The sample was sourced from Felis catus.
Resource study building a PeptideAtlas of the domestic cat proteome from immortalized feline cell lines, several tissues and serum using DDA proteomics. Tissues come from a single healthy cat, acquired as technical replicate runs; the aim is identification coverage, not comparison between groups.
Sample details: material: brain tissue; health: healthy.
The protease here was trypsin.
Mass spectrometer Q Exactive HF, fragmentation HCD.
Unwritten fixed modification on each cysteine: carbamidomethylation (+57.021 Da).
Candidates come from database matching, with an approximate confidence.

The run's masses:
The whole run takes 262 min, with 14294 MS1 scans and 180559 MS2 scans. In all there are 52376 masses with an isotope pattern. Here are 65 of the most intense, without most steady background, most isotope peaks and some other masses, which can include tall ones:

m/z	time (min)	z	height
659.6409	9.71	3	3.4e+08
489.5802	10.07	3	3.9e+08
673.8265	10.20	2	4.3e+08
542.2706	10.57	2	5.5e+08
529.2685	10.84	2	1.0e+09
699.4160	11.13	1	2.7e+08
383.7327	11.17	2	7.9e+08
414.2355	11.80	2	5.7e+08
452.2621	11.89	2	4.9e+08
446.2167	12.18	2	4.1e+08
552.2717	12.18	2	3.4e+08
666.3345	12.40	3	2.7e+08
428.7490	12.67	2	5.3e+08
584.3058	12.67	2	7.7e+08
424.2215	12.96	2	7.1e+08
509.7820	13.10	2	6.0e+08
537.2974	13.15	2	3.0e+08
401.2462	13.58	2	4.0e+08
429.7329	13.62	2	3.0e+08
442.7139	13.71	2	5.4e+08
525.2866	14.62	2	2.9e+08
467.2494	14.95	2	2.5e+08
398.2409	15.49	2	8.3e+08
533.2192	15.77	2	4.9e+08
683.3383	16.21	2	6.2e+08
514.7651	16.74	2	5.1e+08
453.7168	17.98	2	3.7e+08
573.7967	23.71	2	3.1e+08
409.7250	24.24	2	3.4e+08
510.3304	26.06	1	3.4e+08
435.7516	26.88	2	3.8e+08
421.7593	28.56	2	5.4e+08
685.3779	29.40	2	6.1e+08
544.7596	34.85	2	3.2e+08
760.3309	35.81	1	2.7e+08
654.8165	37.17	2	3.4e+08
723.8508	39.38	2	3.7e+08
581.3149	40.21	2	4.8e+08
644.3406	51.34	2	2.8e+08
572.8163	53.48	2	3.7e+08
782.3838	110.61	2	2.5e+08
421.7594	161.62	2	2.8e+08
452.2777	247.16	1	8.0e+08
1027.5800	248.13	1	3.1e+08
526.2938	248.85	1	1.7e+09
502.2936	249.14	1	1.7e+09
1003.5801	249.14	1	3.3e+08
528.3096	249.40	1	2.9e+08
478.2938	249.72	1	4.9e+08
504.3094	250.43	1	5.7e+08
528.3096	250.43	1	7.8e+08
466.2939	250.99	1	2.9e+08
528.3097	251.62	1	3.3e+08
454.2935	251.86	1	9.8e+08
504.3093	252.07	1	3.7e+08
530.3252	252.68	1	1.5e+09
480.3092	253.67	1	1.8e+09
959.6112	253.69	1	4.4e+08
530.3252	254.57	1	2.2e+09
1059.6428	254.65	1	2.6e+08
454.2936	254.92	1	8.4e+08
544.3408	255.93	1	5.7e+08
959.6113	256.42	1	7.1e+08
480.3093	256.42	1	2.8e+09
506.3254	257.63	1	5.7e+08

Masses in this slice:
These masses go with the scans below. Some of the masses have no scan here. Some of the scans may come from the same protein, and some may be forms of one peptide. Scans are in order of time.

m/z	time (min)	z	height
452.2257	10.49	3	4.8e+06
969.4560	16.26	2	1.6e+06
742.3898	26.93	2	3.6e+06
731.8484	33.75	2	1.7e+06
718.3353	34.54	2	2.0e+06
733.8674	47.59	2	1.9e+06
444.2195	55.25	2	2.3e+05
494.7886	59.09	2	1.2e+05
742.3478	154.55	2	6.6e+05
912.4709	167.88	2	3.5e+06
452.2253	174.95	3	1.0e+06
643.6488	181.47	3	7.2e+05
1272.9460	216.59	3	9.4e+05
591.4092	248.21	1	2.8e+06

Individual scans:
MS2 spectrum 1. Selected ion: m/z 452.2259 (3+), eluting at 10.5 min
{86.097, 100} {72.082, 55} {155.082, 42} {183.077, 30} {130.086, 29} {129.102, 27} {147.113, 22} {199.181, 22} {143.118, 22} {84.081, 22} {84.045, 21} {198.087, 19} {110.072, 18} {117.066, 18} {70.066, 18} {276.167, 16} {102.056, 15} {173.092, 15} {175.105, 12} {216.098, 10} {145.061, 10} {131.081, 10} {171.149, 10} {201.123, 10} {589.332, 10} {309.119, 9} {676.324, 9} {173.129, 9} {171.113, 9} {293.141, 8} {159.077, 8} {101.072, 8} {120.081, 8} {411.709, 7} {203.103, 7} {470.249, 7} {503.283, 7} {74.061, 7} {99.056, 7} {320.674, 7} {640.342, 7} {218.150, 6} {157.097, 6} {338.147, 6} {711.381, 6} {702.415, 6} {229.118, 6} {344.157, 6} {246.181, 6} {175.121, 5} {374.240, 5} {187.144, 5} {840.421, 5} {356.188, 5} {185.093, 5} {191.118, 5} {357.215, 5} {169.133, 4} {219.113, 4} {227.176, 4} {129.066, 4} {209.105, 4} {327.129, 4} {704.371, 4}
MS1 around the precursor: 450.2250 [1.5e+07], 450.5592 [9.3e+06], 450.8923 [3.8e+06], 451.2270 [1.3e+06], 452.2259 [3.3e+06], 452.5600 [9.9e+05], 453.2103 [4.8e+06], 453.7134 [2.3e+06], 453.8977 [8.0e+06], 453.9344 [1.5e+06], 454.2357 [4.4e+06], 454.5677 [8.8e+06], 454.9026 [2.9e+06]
First choice: EAGSAVEAHEQVK
P(correct): 99%
Assigned peaks:
* 147.11 = y1
* 74.06 = y1++
* 246.18 = y2
* 374.24 = y3
* 503.28 = y4
* 640.34 = y5
* 320.67 = y5++
* 711.38 = y6
* 840.42 = y7
* 470.25 = y8++
* 129.10 = y1-H2O
* 130.09 = y1-NH3
* 357.22 = y3-NH3
* 411.71 = y7-H2O++
* 183.08 = b2-H2O
* 327.13 = b4-H2O
* 102.06 = a1
* 173.09 = a2
* 198.09 = internal AGS-H2O
* 216.10 = internal AGS
* 338.15 = internal EAH
* 72.08 = V immonium
* 84.05 = E-H2O immonium
* 84.08 = K-NH3 immonium
* 101.07 = Q immonium
* 110.07 = H immonium

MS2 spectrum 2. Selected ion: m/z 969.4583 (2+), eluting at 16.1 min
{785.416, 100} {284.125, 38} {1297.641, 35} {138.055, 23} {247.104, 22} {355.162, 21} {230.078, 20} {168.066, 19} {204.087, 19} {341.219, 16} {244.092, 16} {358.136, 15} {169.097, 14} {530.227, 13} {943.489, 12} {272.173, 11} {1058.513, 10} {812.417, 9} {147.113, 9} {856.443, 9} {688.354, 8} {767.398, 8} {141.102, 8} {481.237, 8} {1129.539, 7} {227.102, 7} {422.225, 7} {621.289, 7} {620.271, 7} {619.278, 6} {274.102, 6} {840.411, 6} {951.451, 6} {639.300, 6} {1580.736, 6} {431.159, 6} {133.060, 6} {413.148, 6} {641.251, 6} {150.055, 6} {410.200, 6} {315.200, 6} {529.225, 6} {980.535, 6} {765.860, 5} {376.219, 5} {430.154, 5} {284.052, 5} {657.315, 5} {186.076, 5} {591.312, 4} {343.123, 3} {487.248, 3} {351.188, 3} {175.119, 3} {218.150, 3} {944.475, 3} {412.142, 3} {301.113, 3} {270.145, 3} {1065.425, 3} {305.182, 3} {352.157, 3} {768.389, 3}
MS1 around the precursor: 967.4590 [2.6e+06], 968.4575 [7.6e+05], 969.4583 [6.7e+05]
First choice: GGDQPADPAADSAPPSQASAK
P(correct): 99%
Assigned peaks:
* 147.11 = y1
* 218.15 = y2
* 305.18 = y3
* 376.22 = y4
* 591.31 = y6
* 688.35 = y7
* 785.42 = y8
* 856.44 = y9
* 943.49 = y10
* 1058.51 = y11
* 1129.54 = y12
* 1297.64 = y14
* 1580.74 = y17
* 230.08 = b3
* 358.14 = b4
* 641.25 = b7
* 487.25 = y5-NH3
* 767.40 = y8-H2O
* 768.39 = y8-NH3
* 1065.43 = b12-NH3
* 141.10 = internal PA-CO
* 169.10 = internal PA
* 244.09 = internal DQ
* 274.10 = internal ADS
* 284.13 = internal PAD
* 301.11 = internal GDQ
* 355.16 = internal ADPA
* 410.20 = internal PPSQ
* 481.24 = internal PPSQA

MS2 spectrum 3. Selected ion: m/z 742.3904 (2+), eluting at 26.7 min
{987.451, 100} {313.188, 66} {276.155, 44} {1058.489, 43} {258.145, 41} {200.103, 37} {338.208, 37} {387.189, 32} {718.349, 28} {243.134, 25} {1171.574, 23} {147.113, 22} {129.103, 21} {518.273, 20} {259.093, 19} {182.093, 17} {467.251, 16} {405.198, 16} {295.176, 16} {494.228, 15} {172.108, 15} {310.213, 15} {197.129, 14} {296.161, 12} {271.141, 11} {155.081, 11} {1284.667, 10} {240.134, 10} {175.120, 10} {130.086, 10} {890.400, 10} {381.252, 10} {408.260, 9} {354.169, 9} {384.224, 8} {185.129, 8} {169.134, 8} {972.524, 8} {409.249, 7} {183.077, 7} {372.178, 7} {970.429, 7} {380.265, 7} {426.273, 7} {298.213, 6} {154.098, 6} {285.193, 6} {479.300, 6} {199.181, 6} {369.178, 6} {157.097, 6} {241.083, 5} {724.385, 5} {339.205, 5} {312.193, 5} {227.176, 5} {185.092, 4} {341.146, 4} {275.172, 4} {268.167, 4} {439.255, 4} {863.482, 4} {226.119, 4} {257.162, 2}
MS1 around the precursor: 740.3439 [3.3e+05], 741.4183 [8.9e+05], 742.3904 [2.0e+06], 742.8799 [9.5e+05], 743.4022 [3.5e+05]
First choice: QALIAPGDAESQQR
P(correct): 90%
Assigned peaks:
* 175.12 = y1
* 518.27 = y4
* 718.35 = y6
* 890.40 = y8
* 987.45 = y9
* 494.23 = y9++
* 1058.49 = y10
* 1171.57 = y11
* 1284.67 = y12
* 200.10 = b2
* 313.19 = b3
* 426.27 = b4
* 970.43 = y9-NH3
* 182.09 = b2-H2O
* 183.08 = b2-NH3
* 295.18 = b3-H2O
* 296.16 = b3-NH3
* 408.26 = b4-H2O
* 409.25 = b4-NH3
* 479.30 = b5-H2O
* 172.11 = a2
* 285.19 = a3
* 155.08 = internal PG
* 185.13 = internal AL
* 199.18 = internal LI-CO
* 226.12 = internal APG
* 227.18 = internal LI
* 298.21 = internal ALI
* 339.21 = internal IAPG
* 341.15 = internal APGD

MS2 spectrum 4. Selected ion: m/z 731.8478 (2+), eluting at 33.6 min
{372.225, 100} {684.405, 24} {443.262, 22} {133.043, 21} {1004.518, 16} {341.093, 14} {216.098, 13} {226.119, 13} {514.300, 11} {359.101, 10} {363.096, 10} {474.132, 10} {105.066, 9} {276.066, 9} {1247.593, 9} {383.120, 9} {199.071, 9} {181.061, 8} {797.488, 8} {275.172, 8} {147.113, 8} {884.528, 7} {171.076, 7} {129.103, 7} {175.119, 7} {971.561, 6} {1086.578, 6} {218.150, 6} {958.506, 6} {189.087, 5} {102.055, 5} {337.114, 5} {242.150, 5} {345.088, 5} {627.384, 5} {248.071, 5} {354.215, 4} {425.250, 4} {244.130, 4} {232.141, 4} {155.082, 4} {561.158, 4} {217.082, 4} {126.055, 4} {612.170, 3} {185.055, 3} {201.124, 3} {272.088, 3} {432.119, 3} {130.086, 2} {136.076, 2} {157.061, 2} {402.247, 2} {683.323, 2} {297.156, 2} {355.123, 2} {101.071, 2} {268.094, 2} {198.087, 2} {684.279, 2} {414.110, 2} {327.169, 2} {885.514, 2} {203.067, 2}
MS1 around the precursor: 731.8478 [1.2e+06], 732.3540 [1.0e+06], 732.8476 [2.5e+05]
First choice: ESCDSSLGLAAPGAK
P(correct): 99%
Assigned peaks:
* 147.11 = y1
* 218.15 = y2
* 275.17 = y3
* 372.23 = y4
* 443.26 = y5
* 514.30 = y6
* 627.38 = y7
* 684.41 = y8
* 797.49 = y9
* 884.53 = y10
* 971.56 = y11
* 1086.58 = y12
* 217.08 = b2
* 129.10 = y1-H2O
* 130.09 = y1-NH3
* 201.12 = y2-NH3
* 354.22 = y4-H2O
* 199.07 = b2-H2O
* 359.10 = b3-H2O
* 474.13 = b4-H2O
* 561.16 = b5-H2O
* 102.06 = a1
* 189.09 = a2
* 155.08 = internal PG
* 185.06 = internal DS-H2O
* 203.07 = internal DS
* 226.12 = internal APG
* 242.15 = internal GLA
* 248.07 = internal SC
* 276.07 = internal CD
* 297.16 = internal AAPG
* 345.09 = internal SCD-H2O
* 363.10 = internal SCD
* 133.04 = C(cam) immonium

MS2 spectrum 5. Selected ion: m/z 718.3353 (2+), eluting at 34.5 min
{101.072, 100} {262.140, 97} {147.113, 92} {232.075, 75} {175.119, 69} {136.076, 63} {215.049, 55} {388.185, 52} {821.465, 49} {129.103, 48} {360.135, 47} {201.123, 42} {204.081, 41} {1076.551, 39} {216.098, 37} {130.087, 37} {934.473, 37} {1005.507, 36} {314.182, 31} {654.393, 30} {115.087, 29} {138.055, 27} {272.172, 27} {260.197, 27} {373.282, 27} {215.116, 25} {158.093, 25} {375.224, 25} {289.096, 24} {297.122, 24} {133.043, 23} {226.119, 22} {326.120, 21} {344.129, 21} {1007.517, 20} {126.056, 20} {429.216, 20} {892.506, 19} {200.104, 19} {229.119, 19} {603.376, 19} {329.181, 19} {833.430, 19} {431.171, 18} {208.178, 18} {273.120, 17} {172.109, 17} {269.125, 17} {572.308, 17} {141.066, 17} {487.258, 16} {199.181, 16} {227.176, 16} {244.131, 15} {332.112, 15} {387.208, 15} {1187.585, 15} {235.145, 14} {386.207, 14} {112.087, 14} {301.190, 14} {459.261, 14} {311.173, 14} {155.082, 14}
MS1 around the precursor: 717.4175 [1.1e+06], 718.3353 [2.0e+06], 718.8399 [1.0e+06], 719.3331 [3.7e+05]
First choice: ACQAATDDTELLK
P(correct): 99%
Assigned peaks:
* 147.11 = y1
* 260.20 = y2
* 373.28 = y3
* 603.38 = y5
* 833.43 = y7
* 934.47 = y8
* 1005.51 = y9
* 1076.55 = y10
* 232.08 = b2
* 360.14 = b3
* 431.17 = b4
* 129.10 = y1-H2O
* 130.09 = y1-NH3
* 1187.59 = y11-NH3
* 204.08 = a2
* 226.12 = internal AAT-H2O
* 244.13 = internal AAT
* 332.11 = internal TDD
* 101.07 = Q immonium
* 133.04 = C(cam) immonium

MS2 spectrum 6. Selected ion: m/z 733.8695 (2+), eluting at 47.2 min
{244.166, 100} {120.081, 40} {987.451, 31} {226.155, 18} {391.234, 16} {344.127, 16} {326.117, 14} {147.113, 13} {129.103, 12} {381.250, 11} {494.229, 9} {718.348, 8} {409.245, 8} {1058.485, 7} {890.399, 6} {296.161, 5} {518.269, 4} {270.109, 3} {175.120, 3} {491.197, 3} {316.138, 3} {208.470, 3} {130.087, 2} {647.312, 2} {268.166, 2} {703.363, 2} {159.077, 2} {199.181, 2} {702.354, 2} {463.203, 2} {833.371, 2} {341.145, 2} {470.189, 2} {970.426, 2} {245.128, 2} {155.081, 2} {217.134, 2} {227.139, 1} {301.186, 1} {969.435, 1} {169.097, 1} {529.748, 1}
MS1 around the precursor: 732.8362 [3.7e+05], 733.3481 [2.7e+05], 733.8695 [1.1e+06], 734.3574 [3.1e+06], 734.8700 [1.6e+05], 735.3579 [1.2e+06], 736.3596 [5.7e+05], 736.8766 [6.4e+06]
Relative to scan 3, the neutral mass is about 17.04 Da lighter. The peaks in common include that scan's y1, y4, y6, y8, y9, y9++ and y10.
First choice: (-17.03)-QALIAPGDAESQQR
P(correct): 99%
Assigned peaks:
* 175.12 = y1
* 518.27 = y4
* 647.31 = y5
* 718.35 = y6
* 833.37 = y7
* 890.40 = y8
* 987.45 = y9
* 494.23 = y9++
* 1058.49 = y10
* 529.75 = y10++
* 296.16 = b3
* 409.25 = b4
* 969.44 = y9-H2O
* 970.43 = y9-NH3
* 391.23 = b4-H2O
* 155.08 = a2
* 268.17 = a3
* 381.25 = a4
* 270.11 = internal PGD
* 341.15 = internal APGD
* 470.19 = internal PGDAE

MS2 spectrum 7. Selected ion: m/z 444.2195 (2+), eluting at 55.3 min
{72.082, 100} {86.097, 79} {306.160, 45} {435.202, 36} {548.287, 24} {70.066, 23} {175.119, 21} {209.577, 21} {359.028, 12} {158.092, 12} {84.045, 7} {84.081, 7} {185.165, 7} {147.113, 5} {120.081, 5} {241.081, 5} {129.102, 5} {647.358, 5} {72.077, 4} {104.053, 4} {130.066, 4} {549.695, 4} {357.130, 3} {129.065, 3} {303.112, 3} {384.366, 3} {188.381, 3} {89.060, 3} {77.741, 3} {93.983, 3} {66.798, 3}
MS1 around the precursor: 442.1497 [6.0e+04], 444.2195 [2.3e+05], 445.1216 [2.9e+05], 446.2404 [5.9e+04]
First choice: (-17.03)-QEVLEMR
P(correct): 85%
Assigned peaks:
* 175.12 = y1
* 306.16 = y2
* 435.20 = y3
* 548.29 = y4
* 647.36 = y5
* 241.08 = b2
* 158.09 = y1-NH3
* 84.05 = a1
* 72.08 = V immonium
* 86.10 = L/I immonium
* 104.05 = M immonium

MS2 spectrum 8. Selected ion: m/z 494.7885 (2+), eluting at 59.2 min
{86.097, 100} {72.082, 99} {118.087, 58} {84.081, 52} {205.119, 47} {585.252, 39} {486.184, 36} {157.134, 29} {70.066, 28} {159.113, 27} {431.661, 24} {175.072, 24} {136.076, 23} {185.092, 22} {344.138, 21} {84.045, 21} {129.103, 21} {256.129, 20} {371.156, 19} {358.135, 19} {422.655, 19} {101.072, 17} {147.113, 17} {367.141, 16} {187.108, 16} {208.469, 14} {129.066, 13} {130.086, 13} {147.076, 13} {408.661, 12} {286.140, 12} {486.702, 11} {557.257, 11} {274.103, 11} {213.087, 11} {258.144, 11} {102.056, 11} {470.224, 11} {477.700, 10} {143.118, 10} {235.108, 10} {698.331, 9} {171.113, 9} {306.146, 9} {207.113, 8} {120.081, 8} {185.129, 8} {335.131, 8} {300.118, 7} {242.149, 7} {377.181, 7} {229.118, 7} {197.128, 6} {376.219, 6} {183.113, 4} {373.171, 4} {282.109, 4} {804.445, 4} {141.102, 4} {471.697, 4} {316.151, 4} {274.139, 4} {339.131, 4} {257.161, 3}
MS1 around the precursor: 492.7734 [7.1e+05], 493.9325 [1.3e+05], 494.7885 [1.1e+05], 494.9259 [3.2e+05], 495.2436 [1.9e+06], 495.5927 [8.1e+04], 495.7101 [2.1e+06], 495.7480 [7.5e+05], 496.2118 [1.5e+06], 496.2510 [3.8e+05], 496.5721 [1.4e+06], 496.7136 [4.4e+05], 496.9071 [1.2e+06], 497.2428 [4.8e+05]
First choice: unidentified

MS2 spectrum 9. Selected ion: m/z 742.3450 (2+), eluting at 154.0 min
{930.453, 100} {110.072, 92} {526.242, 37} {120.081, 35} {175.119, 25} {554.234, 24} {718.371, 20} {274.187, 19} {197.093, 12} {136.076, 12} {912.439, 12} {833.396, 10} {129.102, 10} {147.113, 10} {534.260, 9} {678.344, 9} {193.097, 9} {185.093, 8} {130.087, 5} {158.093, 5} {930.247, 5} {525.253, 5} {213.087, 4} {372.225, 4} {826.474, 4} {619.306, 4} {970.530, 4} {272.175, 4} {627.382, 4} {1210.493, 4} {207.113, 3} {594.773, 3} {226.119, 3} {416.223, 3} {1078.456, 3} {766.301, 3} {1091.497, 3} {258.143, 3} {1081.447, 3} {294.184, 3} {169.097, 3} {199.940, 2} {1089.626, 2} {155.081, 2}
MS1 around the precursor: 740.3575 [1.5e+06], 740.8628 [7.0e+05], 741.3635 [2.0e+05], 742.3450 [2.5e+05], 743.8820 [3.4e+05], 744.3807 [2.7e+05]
First choice: (-17.03)-QASFHPDVSEEVR
P(correct): 99%
Assigned peaks:
* 175.12 = y1
* 274.19 = y2
* 619.31 = y5
* 718.37 = y6
* 833.40 = y7
* 930.45 = y8
* 534.26 = y9++
* 554.23 = b5
* 766.30 = b7
* 1081.45 = b10
* 1210.49 = b11
* 158.09 = y1-NH3
* 912.44 = y8-H2O
* 525.25 = y9-H2O++
* 155.08 = a2
* 526.24 = a5
* 185.09 = internal PD-CO
* 213.09 = internal PD
* 110.07 = H immonium
* 120.08 = F immonium

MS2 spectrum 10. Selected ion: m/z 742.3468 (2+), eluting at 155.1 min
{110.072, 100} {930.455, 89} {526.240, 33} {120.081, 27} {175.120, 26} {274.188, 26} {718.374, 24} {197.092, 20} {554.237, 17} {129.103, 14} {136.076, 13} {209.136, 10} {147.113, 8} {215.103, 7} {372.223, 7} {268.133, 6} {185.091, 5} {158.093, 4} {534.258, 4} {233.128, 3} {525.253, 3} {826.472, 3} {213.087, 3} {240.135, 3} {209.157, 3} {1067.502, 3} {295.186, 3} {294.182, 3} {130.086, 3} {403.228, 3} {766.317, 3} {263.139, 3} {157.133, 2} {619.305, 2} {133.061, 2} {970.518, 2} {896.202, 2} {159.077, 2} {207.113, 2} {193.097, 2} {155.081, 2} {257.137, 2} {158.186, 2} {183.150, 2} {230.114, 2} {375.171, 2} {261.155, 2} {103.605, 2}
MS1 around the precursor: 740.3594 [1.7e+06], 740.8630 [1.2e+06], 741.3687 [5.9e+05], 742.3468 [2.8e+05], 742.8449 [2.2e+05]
Same precursor as scan 9. The peaks in common include scan 9's b5, b7, y1, y2, y5, y6, y8 and y9++.
First choice: (-17.03)-QASFHPDVSEEVR
P(correct): 99%
Assigned peaks:
* 175.12 = y1
* 274.19 = y2
* 403.23 = y3
* 619.31 = y5
* 718.37 = y6
* 930.46 = y8
* 534.26 = y9++
* 554.24 = b5
* 766.32 = b7
* 158.09 = y1-NH3
* 525.25 = y9-H2O++
* 155.08 = a2
* 526.24 = a5
* 159.08 = internal AS
* 185.09 = internal PD-CO
* 213.09 = internal PD
* 215.10 = internal DV
* 110.07 = H immonium
* 120.08 = F immonium

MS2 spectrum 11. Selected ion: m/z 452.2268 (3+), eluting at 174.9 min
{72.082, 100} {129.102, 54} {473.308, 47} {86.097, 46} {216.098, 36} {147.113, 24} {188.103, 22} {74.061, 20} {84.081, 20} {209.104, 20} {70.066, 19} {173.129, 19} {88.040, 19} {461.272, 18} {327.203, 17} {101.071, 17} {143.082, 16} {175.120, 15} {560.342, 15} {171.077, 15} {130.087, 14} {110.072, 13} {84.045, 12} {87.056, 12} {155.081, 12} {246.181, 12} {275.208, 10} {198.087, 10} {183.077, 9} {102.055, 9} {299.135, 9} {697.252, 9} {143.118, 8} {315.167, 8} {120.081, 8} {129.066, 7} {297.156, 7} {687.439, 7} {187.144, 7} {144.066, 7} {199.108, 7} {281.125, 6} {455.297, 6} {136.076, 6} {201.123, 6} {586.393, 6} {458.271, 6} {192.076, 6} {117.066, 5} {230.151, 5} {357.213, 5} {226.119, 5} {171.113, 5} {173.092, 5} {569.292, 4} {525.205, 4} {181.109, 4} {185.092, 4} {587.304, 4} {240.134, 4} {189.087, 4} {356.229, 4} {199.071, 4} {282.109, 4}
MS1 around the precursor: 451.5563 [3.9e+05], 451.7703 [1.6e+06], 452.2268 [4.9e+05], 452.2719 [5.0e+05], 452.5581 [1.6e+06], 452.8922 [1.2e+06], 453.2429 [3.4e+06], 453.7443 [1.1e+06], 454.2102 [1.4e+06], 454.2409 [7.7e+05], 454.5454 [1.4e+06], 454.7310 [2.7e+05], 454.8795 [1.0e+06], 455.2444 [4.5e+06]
Same precursor as scan 1, but 164 min later. The peaks in common include scan 1's y1, y1++ and y2.
First choice: EAGSAVEAHEQVK
P(correct): 60%
Assigned peaks:
* 147.11 = y1
* 74.06 = y1++
* 246.18 = y2
* 129.10 = y1-H2O
* 130.09 = y1-NH3
* 356.23 = y3-H2O
* 357.21 = y3-NH3
* 183.08 = b2-H2O
* 102.06 = a1
* 173.09 = a2
* 198.09 = internal AGS-H2O
* 216.10 = internal AGS
* 315.17 = internal GSAV
* 72.08 = V immonium
* 84.05 = E-H2O immonium
* 84.08 = K-NH3 immonium
* 101.07 = Q immonium
* 110.07 = H immonium
Probable co-eluting peptide: AHSDGGDGVVSQVK, charge 3, m/z 452.56; its peaks: b2 209.10, y4 461.27, b6 525.21, y5 560.34, b8 697.25

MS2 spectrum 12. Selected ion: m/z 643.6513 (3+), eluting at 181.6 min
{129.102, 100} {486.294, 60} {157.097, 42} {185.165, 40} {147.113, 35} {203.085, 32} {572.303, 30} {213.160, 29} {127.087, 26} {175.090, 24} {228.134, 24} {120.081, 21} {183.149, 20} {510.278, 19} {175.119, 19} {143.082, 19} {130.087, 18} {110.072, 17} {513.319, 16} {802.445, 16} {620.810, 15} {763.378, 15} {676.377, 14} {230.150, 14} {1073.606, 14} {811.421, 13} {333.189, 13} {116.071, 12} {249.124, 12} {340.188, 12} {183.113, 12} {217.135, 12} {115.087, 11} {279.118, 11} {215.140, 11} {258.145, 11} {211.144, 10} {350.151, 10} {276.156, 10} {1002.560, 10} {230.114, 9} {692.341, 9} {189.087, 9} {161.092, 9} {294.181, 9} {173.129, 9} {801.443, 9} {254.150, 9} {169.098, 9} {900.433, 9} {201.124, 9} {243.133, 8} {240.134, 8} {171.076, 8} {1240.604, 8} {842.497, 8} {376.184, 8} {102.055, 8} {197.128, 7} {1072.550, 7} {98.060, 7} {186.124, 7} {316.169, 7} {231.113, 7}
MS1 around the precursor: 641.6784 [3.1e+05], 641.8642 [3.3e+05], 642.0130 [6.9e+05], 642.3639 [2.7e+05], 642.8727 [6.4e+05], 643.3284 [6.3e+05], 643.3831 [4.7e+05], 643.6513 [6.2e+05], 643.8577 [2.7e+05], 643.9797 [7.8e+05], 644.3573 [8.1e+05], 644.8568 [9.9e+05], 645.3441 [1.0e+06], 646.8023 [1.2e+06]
First choice: GVAASTSDPAATHAMLDSAR
P(correct): 90%
Assigned peaks:
* 175.12 = y1
* 333.19 = y3
* 692.34 = y6
* 763.38 = y7
* 900.43 = y8
* 1240.60 = y12
* 620.81 = y12++
* 157.10 = b2
* 228.13 = b3
* 129.10 = a2
* 230.11 = internal AAS
* 240.13 = internal PAA
* 316.17 = internal AML
* 110.07 = H immonium

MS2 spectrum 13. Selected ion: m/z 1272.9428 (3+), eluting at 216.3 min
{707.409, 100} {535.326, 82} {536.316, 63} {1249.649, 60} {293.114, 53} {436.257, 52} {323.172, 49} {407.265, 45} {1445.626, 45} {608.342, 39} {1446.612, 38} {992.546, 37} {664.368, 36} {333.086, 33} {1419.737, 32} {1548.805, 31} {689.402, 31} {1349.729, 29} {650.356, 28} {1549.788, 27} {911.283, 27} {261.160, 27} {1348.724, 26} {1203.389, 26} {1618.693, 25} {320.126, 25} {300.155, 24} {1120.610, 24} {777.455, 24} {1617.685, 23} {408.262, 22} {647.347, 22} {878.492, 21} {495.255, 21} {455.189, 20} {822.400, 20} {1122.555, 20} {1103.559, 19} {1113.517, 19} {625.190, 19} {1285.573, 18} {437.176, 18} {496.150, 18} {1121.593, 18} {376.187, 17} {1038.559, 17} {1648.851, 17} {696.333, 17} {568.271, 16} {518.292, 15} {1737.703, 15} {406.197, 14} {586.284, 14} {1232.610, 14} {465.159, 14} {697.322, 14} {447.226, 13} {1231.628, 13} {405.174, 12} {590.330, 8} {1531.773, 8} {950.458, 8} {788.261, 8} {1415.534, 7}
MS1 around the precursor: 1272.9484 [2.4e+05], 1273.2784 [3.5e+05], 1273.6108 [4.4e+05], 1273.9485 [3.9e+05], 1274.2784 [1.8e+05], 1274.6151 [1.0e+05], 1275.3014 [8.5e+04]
First choice: ATPPQIVN(+0.98)GDQYCGDYELFVEAVEQNTLQEFLK
P(correct): 75%
Alternative assignments: ATPPQIVNGDQ(+0.98)YCGDYELFVEAVEQNTLQEFLK (5%)
The peaks do not settle the modification site.
Assigned peaks, assuming the first:
* 407.27 = y3
* 536.32 = y4
* 664.37 = y5
* 777.46 = y6
* 878.49 = y7
* 992.55 = y8
* 1120.61 = y9
* 1249.65 = y10
* 1348.72 = y11
* 1419.74 = y12
* 1548.81 = y13
* 495.26 = b5
* 608.34 = b6
* 707.41 = b7
* 1122.56 = b11
* 1445.63 = b13
* 1617.69 = b15
* 518.29 = y4-H2O
* 647.35 = y5-NH3
* 1103.56 = y9-NH3
* 1231.63 = y10-H2O
* 1232.61 = y10-NH3
* 1531.77 = y13-NH3
* 590.33 = b6-H2O
* 689.40 = b7-H2O
* 261.16 = internal LF
* 293.11 = internal YE
* 300.16 = internal VEA
* 323.17 = internal PPQ
* 333.09 = internal CGD
* 376.19 = internal FVE
* 406.20 = internal YEL
* 436.26 = internal PPQI
* 447.23 = internal FVEA
* 465.16 = internal GDYE
* 496.15 = internal YCGD
* 535.33 = internal PPQIV
* 650.36 = internal PPQIVN(+0.98)
* 1349.73 = y11 13C
* 1618.69 = b15 13C

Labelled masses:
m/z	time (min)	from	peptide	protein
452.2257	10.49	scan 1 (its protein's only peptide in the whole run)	EAGSAVEAHEQVK	CSPG5 (rests on one peptide)
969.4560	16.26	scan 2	GGDQPADPAADSAPPSQASAK	TACC1
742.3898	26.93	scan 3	QALIAPGDAESQQR	TLN2
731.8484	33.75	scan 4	ESCDSSLGLAAPGAK	TACC1
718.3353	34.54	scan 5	ACQAATDDTELLK	TLN2
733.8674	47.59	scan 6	(-17.03)-QALIAPGDAESQQR	TLN2
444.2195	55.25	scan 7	(-17.03)-QEVLEMR	TACC1
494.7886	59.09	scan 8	unknown	-
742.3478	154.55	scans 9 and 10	(-17.03)-QASFHPDVSEEVR	TLN2
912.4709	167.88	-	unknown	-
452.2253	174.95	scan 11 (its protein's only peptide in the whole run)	EAGSAVEAHEQVK (uncertain)	CSPG5, if the peptide is right (rests on one peptide)
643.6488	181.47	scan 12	GVAASTSDPAATHAMLDSAR	TLN2
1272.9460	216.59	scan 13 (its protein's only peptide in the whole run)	ATPPQIVN(+0.98)GDQYCGDYELFVEAVEQNTLQEFLK (site uncertain)	SH3BGRL3 (rests on one peptide)
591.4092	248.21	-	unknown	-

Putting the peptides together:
- Scans 2, 4 and 7: 3 peptides of Transforming acidic coiled-coil-containing protein C-terminal domain-containing protein (TACC1, A0ABI7ZDI5). These scans cover residues 76-90, 364-384 and 641-647 of its 813 residues.
- Scans 3, 5, 6, 9, 10 and 12: 4 peptides of Talin 2 (TLN2, A0ABI7ZL41). These scans cover residues 756-768, 1139-1158, 1173-1186 and 2222-2234 of its 2557 residues.